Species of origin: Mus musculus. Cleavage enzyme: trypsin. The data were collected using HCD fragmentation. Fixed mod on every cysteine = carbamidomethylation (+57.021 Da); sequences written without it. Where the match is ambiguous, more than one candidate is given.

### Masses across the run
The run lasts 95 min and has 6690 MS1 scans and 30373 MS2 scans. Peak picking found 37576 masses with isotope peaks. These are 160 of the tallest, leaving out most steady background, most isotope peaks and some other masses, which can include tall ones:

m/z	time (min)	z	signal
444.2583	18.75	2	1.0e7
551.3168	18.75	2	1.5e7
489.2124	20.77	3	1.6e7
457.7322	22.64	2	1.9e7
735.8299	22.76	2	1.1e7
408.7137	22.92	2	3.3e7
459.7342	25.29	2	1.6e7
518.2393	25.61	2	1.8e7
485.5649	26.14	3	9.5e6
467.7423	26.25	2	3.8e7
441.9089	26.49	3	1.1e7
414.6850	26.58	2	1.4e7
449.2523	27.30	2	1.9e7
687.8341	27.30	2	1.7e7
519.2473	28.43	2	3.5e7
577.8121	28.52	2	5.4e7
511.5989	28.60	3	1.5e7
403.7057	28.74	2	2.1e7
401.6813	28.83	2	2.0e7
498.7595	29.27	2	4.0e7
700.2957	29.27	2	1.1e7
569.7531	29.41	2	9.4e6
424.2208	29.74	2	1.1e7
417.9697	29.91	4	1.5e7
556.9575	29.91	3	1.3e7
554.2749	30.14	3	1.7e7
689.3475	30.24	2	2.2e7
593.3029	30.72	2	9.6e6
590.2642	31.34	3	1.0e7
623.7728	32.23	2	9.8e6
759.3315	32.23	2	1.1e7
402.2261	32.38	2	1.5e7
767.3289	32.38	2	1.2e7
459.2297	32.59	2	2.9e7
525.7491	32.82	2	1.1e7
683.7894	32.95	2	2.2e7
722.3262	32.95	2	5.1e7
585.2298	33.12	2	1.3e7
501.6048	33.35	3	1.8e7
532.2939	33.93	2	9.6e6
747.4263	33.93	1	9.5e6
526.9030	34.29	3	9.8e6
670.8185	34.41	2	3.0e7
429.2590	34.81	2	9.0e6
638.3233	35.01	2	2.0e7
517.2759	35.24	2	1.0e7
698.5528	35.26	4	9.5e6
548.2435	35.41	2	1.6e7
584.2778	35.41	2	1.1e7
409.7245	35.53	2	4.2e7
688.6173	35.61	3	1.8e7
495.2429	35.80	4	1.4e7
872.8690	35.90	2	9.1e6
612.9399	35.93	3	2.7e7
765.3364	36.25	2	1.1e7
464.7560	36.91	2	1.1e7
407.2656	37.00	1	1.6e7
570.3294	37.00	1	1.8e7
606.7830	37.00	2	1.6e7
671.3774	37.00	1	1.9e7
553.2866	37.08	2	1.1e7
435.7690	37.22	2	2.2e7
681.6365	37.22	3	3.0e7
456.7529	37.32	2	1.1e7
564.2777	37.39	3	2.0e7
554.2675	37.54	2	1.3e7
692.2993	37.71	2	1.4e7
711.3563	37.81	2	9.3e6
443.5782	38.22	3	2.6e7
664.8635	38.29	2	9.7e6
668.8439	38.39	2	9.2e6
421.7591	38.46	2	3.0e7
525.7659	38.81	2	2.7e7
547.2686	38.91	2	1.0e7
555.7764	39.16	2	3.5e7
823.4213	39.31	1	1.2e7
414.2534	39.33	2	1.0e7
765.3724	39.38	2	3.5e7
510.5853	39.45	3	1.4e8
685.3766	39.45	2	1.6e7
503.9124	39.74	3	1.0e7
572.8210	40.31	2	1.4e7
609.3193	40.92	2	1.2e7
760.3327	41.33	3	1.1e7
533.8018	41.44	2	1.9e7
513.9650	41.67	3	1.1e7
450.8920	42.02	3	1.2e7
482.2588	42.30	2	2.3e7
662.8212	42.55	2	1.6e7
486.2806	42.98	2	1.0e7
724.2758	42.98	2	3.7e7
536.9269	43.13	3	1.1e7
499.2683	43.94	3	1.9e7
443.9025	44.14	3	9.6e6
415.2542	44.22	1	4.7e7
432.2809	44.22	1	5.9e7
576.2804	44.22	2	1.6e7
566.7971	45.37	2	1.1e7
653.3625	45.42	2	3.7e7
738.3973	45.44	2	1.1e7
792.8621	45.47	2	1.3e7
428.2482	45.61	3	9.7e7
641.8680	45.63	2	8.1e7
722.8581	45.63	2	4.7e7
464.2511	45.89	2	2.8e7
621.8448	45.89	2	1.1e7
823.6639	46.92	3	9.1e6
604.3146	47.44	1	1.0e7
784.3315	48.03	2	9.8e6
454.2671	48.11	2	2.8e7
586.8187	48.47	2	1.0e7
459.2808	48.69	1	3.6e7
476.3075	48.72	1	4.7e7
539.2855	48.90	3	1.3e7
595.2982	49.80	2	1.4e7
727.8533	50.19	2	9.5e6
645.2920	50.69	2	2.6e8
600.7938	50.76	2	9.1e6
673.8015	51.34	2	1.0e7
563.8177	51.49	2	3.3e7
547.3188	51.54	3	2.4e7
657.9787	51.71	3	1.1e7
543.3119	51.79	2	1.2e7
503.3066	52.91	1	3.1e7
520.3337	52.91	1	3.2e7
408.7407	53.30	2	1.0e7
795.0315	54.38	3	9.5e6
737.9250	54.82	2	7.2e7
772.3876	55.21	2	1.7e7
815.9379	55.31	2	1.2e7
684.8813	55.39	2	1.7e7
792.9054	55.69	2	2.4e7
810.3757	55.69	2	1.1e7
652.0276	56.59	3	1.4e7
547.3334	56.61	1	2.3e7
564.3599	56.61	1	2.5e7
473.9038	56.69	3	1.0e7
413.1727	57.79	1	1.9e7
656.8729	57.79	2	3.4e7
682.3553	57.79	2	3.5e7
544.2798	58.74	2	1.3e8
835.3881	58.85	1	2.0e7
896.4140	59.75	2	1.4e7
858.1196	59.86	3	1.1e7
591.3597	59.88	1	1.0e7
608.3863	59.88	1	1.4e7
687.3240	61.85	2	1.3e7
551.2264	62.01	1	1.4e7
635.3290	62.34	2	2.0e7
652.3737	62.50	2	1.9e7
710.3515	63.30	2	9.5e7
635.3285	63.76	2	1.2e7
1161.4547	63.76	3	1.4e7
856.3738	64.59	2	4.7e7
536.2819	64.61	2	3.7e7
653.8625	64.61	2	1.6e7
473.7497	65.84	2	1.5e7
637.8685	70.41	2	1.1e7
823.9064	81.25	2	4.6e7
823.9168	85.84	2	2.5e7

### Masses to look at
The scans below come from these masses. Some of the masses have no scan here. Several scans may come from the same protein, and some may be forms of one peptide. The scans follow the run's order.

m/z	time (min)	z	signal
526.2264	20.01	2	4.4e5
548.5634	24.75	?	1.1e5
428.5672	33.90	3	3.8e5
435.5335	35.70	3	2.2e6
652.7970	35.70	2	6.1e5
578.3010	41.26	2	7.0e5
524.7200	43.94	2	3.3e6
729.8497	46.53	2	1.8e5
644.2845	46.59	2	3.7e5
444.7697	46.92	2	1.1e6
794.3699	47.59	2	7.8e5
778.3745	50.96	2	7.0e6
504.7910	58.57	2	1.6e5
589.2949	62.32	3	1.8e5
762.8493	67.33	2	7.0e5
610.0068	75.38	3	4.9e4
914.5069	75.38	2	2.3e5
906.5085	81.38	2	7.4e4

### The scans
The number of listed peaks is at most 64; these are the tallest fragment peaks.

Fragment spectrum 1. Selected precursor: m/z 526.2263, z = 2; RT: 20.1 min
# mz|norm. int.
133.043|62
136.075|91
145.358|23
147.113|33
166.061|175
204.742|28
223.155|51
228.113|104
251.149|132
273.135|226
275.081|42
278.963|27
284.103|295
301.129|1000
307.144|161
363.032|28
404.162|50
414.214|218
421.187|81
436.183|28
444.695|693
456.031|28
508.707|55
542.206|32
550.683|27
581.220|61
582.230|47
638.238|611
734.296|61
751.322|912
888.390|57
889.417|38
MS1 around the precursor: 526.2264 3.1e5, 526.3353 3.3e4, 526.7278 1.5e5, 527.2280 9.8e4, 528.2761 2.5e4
Top candidate: YHLGCNCK
Match probability: 0.99
Source protein: Metalloproteinase inhibitor 3 (Timp3, P39876)
Ions assigned:
133.043,Imm-C(cam)
136.075,Imm-Y
147.113,y_1
223.155,internal HL-CO
251.149,internal HL
273.135,a_2
275.081,internal CN
301.129,b_2
307.144,y_2
404.162,y_3-NH3
414.214,b_3
421.187,y_3
436.183,y_7-NH3++
444.695,y_7++
581.220,y_4
638.238,y_5
734.296,y_6-NH3
751.322,y_6
888.390,y_7

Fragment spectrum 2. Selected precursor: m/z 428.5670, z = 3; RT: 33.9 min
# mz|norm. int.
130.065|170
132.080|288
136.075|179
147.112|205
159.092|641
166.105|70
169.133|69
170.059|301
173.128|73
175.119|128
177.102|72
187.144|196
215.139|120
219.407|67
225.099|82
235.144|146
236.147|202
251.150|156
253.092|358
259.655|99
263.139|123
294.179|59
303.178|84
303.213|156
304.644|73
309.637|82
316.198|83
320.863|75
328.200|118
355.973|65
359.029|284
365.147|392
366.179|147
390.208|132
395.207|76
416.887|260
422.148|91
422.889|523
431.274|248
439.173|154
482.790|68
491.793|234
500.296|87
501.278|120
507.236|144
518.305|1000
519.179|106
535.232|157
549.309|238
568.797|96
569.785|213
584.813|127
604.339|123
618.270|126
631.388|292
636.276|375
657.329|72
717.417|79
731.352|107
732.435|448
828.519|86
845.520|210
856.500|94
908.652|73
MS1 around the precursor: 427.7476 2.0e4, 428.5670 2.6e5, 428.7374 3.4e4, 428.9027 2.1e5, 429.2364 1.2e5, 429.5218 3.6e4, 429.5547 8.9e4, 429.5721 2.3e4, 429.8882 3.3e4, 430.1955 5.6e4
Top candidate: WDHLTLSQRK
Match probability: 0.99
Source protein: Metalloproteinase inhibitor 3 (Timp3, P39876)
Ions assigned:
147.112,y_1
159.092,Imm-W
187.144,internal LT-CO
215.139,internal LT
225.099,internal DH-CO
251.150,internal HL
253.092,internal DH
259.655,y_4++
303.213,y_2
316.198,y_5++
328.200,y_8+++
366.179,internal DHL
422.889,precursor-NH3+++
431.274,y_3
439.173,b_3
482.790,y_8-H2O++
491.793,y_8++
500.296,y_4-H2O
501.278,y_4-NH3
518.305,y_4
549.309,y_9++
631.388,y_5
732.435,y_6
845.520,y_7

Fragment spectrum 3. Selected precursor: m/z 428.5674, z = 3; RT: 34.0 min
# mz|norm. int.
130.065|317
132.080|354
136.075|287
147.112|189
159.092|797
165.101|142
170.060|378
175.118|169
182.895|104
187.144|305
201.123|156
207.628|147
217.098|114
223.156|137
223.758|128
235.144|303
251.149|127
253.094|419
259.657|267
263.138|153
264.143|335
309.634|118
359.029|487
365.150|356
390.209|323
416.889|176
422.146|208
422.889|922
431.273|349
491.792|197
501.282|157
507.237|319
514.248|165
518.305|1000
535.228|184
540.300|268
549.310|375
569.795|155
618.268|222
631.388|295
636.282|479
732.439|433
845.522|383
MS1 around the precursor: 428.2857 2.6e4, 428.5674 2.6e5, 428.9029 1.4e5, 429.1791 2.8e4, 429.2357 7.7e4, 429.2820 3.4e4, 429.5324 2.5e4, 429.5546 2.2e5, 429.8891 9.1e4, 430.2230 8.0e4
The same precursor as scan 2 and at about the same time. Shared peaks include that scan's y_3, y_4, y_4++, y_5, y_6, y_7, y_8++ and y_9++.
Top candidate: WDHLTLSQRK
Match probability: 0.99
Source protein: Metalloproteinase inhibitor 3 (Timp3, P39876)
Ions assigned:
147.112,y_1
159.092,Imm-W
201.123,internal LS
207.628,y_3-NH3++
223.156,internal HL-CO
251.149,internal HL
253.094,internal DH
259.657,y_4++
422.889,precursor-NH3+++
431.273,y_3
491.792,y_8++
501.282,y_4-NH3
518.305,y_4
540.300,y_9-H2O++
549.310,y_9++
631.388,y_5
732.439,y_6
845.522,y_7

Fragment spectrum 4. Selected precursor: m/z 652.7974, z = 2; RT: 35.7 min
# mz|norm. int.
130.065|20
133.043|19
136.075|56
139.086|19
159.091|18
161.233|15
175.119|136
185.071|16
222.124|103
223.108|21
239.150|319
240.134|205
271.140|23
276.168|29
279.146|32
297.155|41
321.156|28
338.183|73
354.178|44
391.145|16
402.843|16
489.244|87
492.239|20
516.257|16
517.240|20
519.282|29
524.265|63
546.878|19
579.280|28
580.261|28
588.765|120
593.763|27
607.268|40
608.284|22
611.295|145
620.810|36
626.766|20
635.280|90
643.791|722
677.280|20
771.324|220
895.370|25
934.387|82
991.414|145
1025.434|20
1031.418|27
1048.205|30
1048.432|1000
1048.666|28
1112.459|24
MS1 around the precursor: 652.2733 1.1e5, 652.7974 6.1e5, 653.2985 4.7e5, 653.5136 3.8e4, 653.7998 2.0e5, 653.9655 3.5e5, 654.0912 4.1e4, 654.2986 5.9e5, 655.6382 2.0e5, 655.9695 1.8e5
Top candidate: QKGGYCSWYR
Match probability: 0.99
Source protein: Metalloproteinase inhibitor 3 (Timp3, P39876)
Ions assigned:
133.043,Imm-C(cam)
136.075,Imm-Y
159.091,Imm-W
175.119,y_1
239.150,b_2-H2O
240.134,b_2-NH3
297.155,b_3-NH3
321.156,y_2-NH3
338.183,y_2
354.178,b_4-NH3
516.257,b_5-H2O
517.240,b_5-NH3
524.265,y_3
580.261,y_9-NH3++
588.765,y_9++
611.295,y_4
643.791,precursor-H2O++
771.324,y_5
934.387,y_6
991.414,y_7
1048.432,y_8
1112.459,b_9-H2O

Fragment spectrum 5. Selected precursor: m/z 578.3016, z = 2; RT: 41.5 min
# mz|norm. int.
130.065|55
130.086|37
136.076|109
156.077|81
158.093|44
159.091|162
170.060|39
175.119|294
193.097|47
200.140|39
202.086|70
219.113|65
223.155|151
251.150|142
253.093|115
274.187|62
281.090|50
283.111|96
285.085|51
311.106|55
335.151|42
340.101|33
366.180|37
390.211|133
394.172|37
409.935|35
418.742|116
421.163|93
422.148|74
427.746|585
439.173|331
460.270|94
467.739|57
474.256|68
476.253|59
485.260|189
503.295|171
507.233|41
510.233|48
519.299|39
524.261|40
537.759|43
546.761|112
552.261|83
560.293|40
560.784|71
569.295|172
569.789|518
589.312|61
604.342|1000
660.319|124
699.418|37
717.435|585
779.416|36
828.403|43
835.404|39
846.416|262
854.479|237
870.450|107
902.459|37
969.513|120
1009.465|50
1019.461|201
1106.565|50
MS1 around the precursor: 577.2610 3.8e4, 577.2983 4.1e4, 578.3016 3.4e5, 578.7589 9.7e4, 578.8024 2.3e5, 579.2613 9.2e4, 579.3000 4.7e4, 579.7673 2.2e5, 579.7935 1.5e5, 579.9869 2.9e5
Relative to scan 2, this peptide measures about 128.09 Da lighter. Shared peaks include scan 2's b_3. Shifted by that mass, divided by the ion's charge: that scan's y_2 to 175.119 (y_1 here), y_4 to 390.211 (y_3 here), y_5 to 503.295 (y_4 here), y_6 to 604.342 (y_5 here), y_8++ to 427.746 (y_7++ here).
Top candidate: WDHLTLSQR
Match probability: 0.99
Source protein: Metalloproteinase inhibitor 3 (Timp3, P39876)
Ions assigned:
158.093,y_1-NH3
159.091,Imm-W
175.119,y_1
223.155,internal HL-CO
251.150,internal HL
253.093,internal DH
366.180,internal DHL
390.211,y_3
418.742,y_7-H2O++
421.163,b_3-H2O
427.746,y_7++
439.173,b_3
476.253,y_8-H2O++
485.260,y_8++
503.295,y_4
524.261,a_4
552.261,b_4
569.295,precursor-H2O++
569.789,precursor-NH3++
604.342,y_5
699.418,y_6-H2O
835.404,b_7-H2O
854.479,y_7
969.513,y_8

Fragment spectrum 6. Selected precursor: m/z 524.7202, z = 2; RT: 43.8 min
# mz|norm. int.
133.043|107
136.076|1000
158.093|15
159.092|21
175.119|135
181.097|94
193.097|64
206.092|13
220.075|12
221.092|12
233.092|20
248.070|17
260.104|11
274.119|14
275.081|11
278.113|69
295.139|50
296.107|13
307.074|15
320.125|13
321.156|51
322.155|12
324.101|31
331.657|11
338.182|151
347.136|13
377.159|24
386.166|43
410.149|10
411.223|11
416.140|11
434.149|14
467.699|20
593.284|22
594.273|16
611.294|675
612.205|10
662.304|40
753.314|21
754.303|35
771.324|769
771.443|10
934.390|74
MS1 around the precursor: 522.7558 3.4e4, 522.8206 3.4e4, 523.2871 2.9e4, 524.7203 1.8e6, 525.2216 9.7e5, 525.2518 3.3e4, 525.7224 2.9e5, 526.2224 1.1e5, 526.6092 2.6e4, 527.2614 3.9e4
Relative to scan 4, the neutral mass is about 256.15 Da lighter. Recurring here: that scan's y_1, y_2, y_4, y_5 and y_6.
Top candidate: GGYCSWYR
Match probability: 0.99
Source protein: Metalloproteinase inhibitor 3 (Timp3, P39876)
Ions assigned:
133.043,Imm-C(cam)
136.076,Imm-Y
158.093,y_1-NH3
159.092,Imm-W
175.119,y_1
193.097,internal GY-CO
220.075,internal CS-CO
221.092,internal GY
248.070,internal CS
260.104,b_3-H2O
274.119,internal SW
278.113,b_3
296.107,internal YC-CO
321.156,y_2-NH3
324.101,internal YC
338.182,y_2
377.159,y_5-H2O++
386.166,y_5++
416.140,internal CSW-H2O
434.149,internal CSW
467.699,y_6++
593.284,y_4-H2O
594.273,y_4-NH3
611.294,y_4
753.314,y_5-H2O
754.303,y_5-NH3
771.324,y_5
934.390,y_6

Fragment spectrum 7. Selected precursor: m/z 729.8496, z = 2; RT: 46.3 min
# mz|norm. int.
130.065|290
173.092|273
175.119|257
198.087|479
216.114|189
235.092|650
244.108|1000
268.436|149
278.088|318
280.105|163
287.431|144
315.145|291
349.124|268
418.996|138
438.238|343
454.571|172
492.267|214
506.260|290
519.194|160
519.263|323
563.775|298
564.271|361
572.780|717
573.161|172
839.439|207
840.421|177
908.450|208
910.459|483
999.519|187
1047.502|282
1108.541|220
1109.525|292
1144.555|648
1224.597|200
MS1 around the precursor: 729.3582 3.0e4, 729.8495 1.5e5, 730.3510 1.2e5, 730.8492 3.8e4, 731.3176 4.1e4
Top candidate: GWAPPDKSISNATD
Match probability: 0.75
Other possibilities: anything else (0.25)
Source protein: Metalloproteinase inhibitor 3 (Timp3, P39876), if the peptide is right
Ions assigned:
173.092,internal AT
216.114,a_2
235.092,y_2
244.108,b_2
315.145,b_3
438.238,internal PPDK
563.775,y_11-H2O++
564.271,y_11-NH3++
572.780,y_11++
1047.502,y_10
1144.555,y_11
1224.597,b_12

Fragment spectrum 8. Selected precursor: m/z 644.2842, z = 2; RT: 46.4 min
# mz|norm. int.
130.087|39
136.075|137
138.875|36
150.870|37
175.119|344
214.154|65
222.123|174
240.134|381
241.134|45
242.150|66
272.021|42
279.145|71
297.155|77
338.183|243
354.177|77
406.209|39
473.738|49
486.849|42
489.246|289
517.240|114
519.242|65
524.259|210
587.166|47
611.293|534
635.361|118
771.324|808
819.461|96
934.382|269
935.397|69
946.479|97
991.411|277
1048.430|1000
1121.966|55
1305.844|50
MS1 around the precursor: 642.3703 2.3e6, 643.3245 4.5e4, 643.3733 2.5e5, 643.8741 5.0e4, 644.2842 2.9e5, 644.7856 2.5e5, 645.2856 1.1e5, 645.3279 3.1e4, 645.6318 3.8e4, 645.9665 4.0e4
Compared with scan 4, the neutral mass is about 17.03 Da lighter. Recurring here: scan 4's y_1, y_2, y_3, y_4, y_5, y_6, y_7 and y_8.
Top candidate: (-17.03)-QKGGYCSWYR
Match probability: 0.99
Source protein: Metalloproteinase inhibitor 3 (Timp3, P39876)
Ions assigned:
136.075,Imm-Y
175.119,y_1
222.123,b_2-H2O
240.134,b_2
279.145,b_3-H2O
297.155,b_3
338.183,y_2
354.177,b_4
406.209,internal KGGY
489.246,a_5
517.240,b_5
524.259,y_3
611.293,y_4
771.324,y_5
934.382,y_6
991.411,y_7
1048.430,y_8

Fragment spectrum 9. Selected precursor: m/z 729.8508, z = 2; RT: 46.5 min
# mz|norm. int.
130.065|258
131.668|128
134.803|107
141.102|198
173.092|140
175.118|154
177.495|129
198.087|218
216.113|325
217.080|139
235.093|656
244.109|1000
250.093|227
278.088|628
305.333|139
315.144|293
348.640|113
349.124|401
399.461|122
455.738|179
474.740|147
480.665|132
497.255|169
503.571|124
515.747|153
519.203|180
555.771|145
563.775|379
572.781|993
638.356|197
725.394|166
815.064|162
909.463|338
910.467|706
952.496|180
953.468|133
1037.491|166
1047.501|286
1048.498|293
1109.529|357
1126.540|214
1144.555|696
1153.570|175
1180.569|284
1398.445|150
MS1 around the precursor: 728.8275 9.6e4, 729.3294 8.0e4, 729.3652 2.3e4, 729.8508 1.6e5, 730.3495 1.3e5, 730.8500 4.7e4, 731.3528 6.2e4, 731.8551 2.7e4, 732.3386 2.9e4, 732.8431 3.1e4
Top candidate: GWAPPDKSISNATD
Match probability: 0.85
Other possibilities: anything else (0.15)
Source protein: Metalloproteinase inhibitor 3 (Timp3, P39876)
Ions assigned:
173.092,internal AT
216.113,a_2
217.080,y_2-H2O
235.093,y_2
244.109,b_2
315.144,b_3
515.747,y_10-NH3++
563.775,y_11-H2O++
572.781,y_11++
638.356,internal PPDKSI
952.496,b_9
1047.501,y_10
1048.498,y_10 isotope
1126.540,y_11-H2O
1144.555,y_11
1153.570,b_11

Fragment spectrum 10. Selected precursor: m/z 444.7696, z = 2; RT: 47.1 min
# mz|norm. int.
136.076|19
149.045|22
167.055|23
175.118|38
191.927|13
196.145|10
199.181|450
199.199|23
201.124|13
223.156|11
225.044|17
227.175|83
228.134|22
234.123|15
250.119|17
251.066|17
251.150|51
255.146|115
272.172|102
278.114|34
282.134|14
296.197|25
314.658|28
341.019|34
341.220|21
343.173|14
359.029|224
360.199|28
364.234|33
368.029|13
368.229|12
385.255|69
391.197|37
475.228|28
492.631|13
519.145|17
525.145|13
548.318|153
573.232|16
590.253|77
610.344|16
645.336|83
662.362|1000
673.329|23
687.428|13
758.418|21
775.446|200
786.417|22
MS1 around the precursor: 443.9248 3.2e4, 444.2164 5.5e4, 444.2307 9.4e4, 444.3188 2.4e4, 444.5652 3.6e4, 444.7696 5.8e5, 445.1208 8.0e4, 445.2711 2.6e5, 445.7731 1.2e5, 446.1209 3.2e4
Top candidate: IINYLPR
Match probability: 0.99
Source protein: Immunoglobulin superfamily member 10 (Igsf10, Q3V1M1)
Ions assigned:
136.076,Imm-Y
175.118,y_1
199.181,a_2
227.175,b_2
228.134,internal IN
250.119,internal NY-CO
255.146,y_2-NH3
272.172,y_2
278.114,internal NY
341.220,b_3
368.229,y_3-NH3
385.255,y_3
391.197,internal INY
548.318,y_4
645.336,y_5-NH3
662.362,y_5
758.418,y_6-NH3
775.446,y_6

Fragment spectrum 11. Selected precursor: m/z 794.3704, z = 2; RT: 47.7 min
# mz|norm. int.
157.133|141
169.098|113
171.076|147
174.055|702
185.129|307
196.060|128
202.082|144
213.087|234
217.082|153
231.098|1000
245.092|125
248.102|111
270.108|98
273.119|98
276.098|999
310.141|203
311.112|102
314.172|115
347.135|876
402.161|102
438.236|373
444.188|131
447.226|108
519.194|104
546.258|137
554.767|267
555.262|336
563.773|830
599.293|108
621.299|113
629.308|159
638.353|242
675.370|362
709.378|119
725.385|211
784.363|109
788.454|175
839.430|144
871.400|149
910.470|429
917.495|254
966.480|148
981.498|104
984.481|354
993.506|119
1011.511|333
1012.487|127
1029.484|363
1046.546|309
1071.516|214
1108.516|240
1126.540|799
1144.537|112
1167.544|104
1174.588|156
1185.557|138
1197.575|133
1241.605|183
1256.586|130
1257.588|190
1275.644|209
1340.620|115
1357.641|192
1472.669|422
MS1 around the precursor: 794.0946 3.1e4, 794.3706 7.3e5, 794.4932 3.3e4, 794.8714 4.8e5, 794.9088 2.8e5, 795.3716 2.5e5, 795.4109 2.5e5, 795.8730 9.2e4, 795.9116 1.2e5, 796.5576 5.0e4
Top candidate: GW(+31.99)APPDKSISNATDP
Match probability: 0.90
Source protein: Metalloproteinase inhibitor 3 (Timp3, P39876)
Ions assigned:
169.098,internal AP
202.082,internal SN
213.087,y_2-H2O
217.082,internal TD
231.098,y_2
248.102,a_2
273.119,internal SNA
276.098,b_2
310.141,internal PPD
347.135,b_3
402.161,internal NATD
438.236,internal PPDK
444.188,b_4
563.773,y_11-H2O++
621.299,y_12++
638.353,internal PPDKSI
784.363,b_7
871.400,b_8
966.480,b_9-H2O
984.481,b_9
1029.484,y_10-H2O
1071.516,b_10
1126.540,y_11-H2O
1144.537,y_11
1167.544,b_11-H2O
1185.557,b_11
1241.605,y_12
1256.586,b_12
1257.588,b_12 isotope
1340.620,b_13-NH3
1357.641,b_13
1472.669,b_14

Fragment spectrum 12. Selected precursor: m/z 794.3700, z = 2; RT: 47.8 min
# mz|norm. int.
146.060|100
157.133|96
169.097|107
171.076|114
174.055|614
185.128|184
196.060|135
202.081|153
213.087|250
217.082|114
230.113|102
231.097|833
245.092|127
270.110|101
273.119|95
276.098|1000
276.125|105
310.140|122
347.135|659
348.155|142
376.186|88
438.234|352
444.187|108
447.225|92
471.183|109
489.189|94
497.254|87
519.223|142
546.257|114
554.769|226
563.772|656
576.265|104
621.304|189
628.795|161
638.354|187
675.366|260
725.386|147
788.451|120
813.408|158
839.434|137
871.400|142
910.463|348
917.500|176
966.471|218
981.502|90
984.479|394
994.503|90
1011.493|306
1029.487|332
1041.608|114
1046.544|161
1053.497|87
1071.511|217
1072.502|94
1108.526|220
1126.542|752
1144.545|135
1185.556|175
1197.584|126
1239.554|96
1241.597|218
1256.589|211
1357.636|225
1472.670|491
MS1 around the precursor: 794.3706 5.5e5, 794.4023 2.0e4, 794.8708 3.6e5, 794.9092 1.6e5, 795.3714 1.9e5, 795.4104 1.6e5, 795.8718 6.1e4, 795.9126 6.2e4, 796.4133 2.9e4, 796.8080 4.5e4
Same precursor as scan 11 and at about the same time. Recurring here: that scan's b_11, b_12, b_13, b_14, y_2, y_11, y_12 and y_12++.
Top candidate: GW(+31.99)APPDKSISNATDP
Match probability: 0.90
Source protein: Metalloproteinase inhibitor 3 (Timp3, P39876)
Ions assigned:
169.097,internal AP
202.081,internal SN
213.087,y_2-H2O
217.082,internal TD
231.097,y_2
273.119,internal SNA
276.098,b_2
310.140,internal PPD
347.135,b_3
438.234,internal PPDK
444.187,b_4
563.772,y_11-H2O++
621.304,y_12++
628.795,b_12++
638.354,internal PPDKSI
871.400,b_8
966.471,b_9-H2O
984.479,b_9
1029.487,y_10-H2O
1053.497,b_10-H2O
1071.511,b_10
1126.542,y_11-H2O
1144.545,y_11
1185.556,b_11
1239.554,b_12-NH3
1241.597,y_12
1256.589,b_12
1357.636,b_13
1472.670,b_14

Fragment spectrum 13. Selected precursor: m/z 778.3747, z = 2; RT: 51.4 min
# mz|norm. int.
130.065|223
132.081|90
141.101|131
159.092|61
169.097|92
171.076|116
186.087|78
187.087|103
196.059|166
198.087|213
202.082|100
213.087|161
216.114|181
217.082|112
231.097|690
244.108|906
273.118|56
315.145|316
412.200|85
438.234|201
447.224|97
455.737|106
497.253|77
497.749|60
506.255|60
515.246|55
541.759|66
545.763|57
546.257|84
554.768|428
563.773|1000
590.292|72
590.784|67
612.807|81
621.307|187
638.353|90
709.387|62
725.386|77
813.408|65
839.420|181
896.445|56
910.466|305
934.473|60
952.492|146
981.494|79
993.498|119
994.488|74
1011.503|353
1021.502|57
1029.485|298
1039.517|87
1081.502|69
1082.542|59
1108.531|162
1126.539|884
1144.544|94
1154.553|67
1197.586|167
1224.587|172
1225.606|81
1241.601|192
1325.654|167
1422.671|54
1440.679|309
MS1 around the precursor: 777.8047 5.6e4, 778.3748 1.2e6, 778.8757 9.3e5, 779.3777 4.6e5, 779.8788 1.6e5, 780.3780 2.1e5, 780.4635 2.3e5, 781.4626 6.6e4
Compared with scan 12, this peptide measures about 31.99 Da lighter. Recurring here: that scan's y_2, y_11, y_12 and y_12++. Moved by the same mass: scan 12's b_2 to 244.108, b_3 to 315.145, b_4 to 412.200, b_9 to 952.492, b_10 to 1039.517.
Top candidate: GWAPPDKSISNATDP
Match probability: 0.99
Source protein: Metalloproteinase inhibitor 3 (Timp3, P39876)
Ions assigned:
141.101,internal AP-CO
159.092,Imm-W
169.097,internal AP
186.087,internal NA
202.082,internal SN
213.087,y_2-H2O
216.114,a_2
217.082,internal TD
231.097,y_2
244.108,b_2
273.118,internal SNA
315.145,b_3
412.200,b_4
438.234,internal PPDK
515.246,y_10-H2O++
563.773,y_11-H2O++
612.807,b_12++
621.307,y_12++
638.353,internal PPDKSI
934.473,b_9-H2O
952.492,b_9
1021.502,b_10-H2O
1029.485,y_10-H2O
1039.517,b_10
1126.539,y_11-H2O
1144.544,y_11
1224.587,b_12
1241.601,y_12
1325.654,b_13
1422.671,b_14-H2O
1440.679,b_14

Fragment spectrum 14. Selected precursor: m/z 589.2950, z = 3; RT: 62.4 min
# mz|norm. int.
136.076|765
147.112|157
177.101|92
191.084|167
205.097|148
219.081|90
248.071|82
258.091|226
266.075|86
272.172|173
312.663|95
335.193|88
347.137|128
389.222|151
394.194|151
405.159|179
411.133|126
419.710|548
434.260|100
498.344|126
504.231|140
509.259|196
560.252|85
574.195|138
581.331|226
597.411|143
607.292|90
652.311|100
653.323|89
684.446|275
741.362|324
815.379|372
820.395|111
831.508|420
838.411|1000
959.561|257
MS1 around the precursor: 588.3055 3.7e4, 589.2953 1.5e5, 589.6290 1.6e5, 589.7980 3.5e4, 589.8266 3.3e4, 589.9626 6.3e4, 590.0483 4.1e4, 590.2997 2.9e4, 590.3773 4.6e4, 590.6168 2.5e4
Top candidate: IKSCYYLPCFVTSK
Match probability: 0.99
Source protein: Metalloproteinase inhibitor 3 (Timp3, P39876)
Ions assigned:
136.076,Imm-Y
147.112,y_1
248.071,internal SC
258.091,internal PC
335.193,y_3
405.159,internal PCF
411.133,internal SCY
419.710,y_7++
434.260,y_4
504.231,internal PCFV
574.195,internal SCYY
581.331,y_5
652.311,b_5
741.362,y_6
815.379,b_6
820.395,y_7-H2O
838.411,y_7

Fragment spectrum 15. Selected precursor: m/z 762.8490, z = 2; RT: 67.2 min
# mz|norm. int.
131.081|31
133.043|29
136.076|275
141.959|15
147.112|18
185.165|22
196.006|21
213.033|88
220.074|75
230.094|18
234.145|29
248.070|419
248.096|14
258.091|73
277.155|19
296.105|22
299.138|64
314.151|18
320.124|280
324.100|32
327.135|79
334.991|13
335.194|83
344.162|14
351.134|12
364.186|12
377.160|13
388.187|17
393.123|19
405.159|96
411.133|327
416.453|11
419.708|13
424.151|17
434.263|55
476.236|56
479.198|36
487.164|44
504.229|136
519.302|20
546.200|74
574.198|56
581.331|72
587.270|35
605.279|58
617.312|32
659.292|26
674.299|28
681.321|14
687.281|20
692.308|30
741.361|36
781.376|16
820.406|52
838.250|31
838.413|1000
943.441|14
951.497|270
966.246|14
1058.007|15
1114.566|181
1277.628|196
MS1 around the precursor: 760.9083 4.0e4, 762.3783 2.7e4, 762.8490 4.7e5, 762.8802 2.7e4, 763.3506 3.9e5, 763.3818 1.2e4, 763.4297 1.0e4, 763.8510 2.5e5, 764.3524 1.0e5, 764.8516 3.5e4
Compared with scan 14, this peptide measures about 241.18 Da lighter. The peaks in common include that scan's y_1, y_3, y_4, y_5, y_6, y_7 and y_7++. Moved by the same mass: scan 14's b_5 to 411.133 (b_3 here), b_6 to 574.198 (b_4 here).
Top candidate: SCYYLPCFVTSK
Match probability: 0.99
Source protein: Metalloproteinase inhibitor 3 (Timp3, P39876)
Ions assigned:
133.043,Imm-C(cam)
136.076,Imm-Y
147.112,y_1
220.074,a_2
230.094,internal PC-CO
234.145,y_2
248.070,b_2
258.091,internal PC
277.155,internal YL
296.105,internal CY-CO
299.138,internal YY-CO
324.100,internal CY
327.135,internal YY
335.194,y_3
393.123,b_3-H2O
405.159,internal PCF
411.133,b_3
419.708,y_7++
434.263,y_4
487.164,internal CYY
504.229,internal PCFV
546.200,a_4
574.198,b_4
581.331,y_5
605.279,internal PCFVT
687.281,b_5
692.308,internal PCFVTS
741.361,y_6
820.406,y_7-H2O
838.413,y_7
951.497,y_8
1114.566,y_9
1277.628,y_10

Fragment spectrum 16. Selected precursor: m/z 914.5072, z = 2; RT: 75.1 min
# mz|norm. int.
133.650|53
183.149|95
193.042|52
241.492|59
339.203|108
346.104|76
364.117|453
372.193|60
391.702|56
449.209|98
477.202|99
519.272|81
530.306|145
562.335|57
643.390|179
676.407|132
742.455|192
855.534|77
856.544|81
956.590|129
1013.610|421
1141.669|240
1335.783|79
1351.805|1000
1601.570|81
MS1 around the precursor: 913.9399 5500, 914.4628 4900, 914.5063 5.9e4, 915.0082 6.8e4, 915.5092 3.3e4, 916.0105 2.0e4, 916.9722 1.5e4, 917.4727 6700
Top candidate: SEM(+15.99)LPLQGTLVIQNLR
Match probability: 0.99
Source protein: Immunoglobulin superfamily member 10 (Igsf10, Q3V1M1)
Ions assigned:
339.203,internal PLQ
346.104,b_3-H2O
364.117,b_3
449.209,a_4
477.202,b_4
530.306,y_4
562.335,y_10-H2O++
643.390,y_5
676.407,y_12++
742.455,y_6
855.534,y_7
856.544,y_7 isotope
956.590,y_8
1013.610,y_9
1141.669,y_10
1351.805,y_12

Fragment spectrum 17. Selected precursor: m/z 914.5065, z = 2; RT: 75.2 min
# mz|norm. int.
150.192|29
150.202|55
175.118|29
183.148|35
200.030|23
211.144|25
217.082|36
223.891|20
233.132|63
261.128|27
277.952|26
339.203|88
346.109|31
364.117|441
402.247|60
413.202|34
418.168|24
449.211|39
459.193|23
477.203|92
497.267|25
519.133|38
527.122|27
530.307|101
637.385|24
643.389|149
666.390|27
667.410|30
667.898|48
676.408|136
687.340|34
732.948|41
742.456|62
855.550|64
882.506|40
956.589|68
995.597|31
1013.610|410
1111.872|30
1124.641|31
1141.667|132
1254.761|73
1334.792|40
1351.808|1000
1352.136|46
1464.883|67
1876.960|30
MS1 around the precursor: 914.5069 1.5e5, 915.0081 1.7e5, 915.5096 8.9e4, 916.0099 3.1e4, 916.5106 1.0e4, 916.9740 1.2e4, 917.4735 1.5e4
The same precursor as scan 16 and at about the same time. The peaks in common include that scan's y_5, y_6, y_7, y_8, y_9, y_10, y_12 and y_12++.
Top candidate: SEM(+15.99)LPLQGTLVIQNLR
Match probability: 0.99
Source protein: Immunoglobulin superfamily member 10 (Igsf10, Q3V1M1)
Ions assigned:
175.118,y_1
183.148,internal LP-CO
211.144,internal LP
217.082,b_2
233.132,internal M(+15.99)L-CO
261.128,internal M(+15.99)L
339.203,internal PLQ
346.109,b_3-H2O
364.117,b_3
402.247,y_3
413.202,b_4-CH4SO
459.193,b_4-H2O
477.203,b_4
530.307,y_4
643.389,y_5
667.898,y_12-NH3++
676.408,y_12++
687.340,b_6
732.948,y_13++
742.456,y_6
855.550,y_7
882.506,precursor-CH4SO++
956.589,y_8
995.597,y_9-H2O
1013.610,y_9
1124.641,y_10-NH3
1141.667,y_10
1254.761,y_11
1334.792,y_12-NH3
1351.808,y_12
1464.883,y_13

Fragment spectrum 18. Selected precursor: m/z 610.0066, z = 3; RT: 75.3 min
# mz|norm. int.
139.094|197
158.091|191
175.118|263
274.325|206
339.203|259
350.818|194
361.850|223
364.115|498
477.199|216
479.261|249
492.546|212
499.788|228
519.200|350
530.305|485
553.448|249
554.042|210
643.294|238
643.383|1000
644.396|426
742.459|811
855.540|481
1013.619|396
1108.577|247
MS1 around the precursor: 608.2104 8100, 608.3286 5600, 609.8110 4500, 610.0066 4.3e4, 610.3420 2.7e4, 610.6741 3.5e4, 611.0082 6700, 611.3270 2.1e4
The same neutral mass as scan 17, at another charge and at about the same time. Recurring here: that scan's b_3, b_4, y_1, y_4, y_5, y_6, y_7 and y_9.
Top candidate: SEM(+15.99)LPLQGTLVIQNLR
Match probability: 0.99
Source protein: Immunoglobulin superfamily member 10 (Igsf10, Q3V1M1)
Ions assigned:
158.091,y_1-NH3
175.118,y_1
339.203,internal PLQ
364.115,b_3
477.199,b_4
530.305,y_4
643.383,y_5
742.459,y_6
855.540,y_7
1013.619,y_9

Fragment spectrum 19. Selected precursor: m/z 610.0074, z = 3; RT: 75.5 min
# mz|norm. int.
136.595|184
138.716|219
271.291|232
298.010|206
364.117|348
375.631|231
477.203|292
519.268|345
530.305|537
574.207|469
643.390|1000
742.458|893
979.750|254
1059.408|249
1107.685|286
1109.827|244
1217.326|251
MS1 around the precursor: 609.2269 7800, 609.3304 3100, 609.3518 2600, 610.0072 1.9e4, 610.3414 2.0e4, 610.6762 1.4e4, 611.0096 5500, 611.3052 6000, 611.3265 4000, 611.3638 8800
Same neutral mass as scan 16, in a different charge state and at about the same time. Recurring here: that scan's b_3, b_4, y_4, y_5 and y_6.
Top candidate: SEM(+15.99)LPLQGTLVIQNLR
Match probability: 0.90
Source protein: Immunoglobulin superfamily member 10 (Igsf10, Q3V1M1)
Ions assigned:
364.117,b_3
477.203,b_4
530.305,y_4
643.390,y_5
742.458,y_6

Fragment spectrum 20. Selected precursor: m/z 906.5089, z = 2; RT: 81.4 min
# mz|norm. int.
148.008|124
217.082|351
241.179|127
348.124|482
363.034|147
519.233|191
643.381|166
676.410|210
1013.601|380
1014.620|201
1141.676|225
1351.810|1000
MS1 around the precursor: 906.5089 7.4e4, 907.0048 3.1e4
Compared with scan 18, this peptide measures about 15.99 Da lighter. Recurring here: scan 18's y_5 and y_9. Moved by the same mass: scan 18's b_3 to 348.124.
Top candidate: SEMLPLQGTLVIQNLR
Match probability: 0.90
Source protein: Immunoglobulin superfamily member 10 (Igsf10, Q3V1M1)
Ions assigned:
217.082,b_2
348.124,b_3
643.381,y_5
676.410,y_12++
1013.601,y_9
1141.676,y_10
1351.810,y_12

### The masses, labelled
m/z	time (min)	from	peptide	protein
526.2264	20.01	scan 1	YHLGCNCK	Timp3
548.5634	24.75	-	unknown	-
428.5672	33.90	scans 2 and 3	WDHLTLSQRK	Timp3
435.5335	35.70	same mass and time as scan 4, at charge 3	QKGGYCSWYR	Timp3
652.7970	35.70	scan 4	QKGGYCSWYR	Timp3
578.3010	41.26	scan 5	WDHLTLSQR	Timp3
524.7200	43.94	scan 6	GGYCSWYR	Timp3
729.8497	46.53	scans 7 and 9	GWAPPDKSISNATD	Timp3
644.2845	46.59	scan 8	(-17.03)-QKGGYCSWYR	Timp3
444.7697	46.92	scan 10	IINYLPR	Igsf10
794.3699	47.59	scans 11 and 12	GW(+31.99)APPDKSISNATDP	Timp3
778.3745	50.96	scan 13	GWAPPDKSISNATDP	Timp3
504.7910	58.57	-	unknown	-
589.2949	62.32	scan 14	IKSCYYLPCFVTSK	Timp3
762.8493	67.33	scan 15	SCYYLPCFVTSK	Timp3
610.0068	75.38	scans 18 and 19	SEM(+15.99)LPLQGTLVIQNLR	Igsf10
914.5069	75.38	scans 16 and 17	SEM(+15.99)LPLQGTLVIQNLR	Igsf10
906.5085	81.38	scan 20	SEMLPLQGTLVIQNLR	Igsf10

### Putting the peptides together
- Scans 1, 2, 3, 4, 5, 6, 8, 9, 11, 12, 13, 14 and 15: 9 peptides of Metalloproteinase inhibitor 3 (Timp3, P39876). These scans cover residues 124-133, 139-160 and 187-211 of its 211 residues. Scan 7 may belong here too.
- Scans 10, 16, 17, 18, 19 and 20: 2 peptides of Immunoglobulin superfamily member 10 (Igsf10, Q3V1M1). These scans cover residues 2501-2507 and 2552-2567 of its 2594 residues.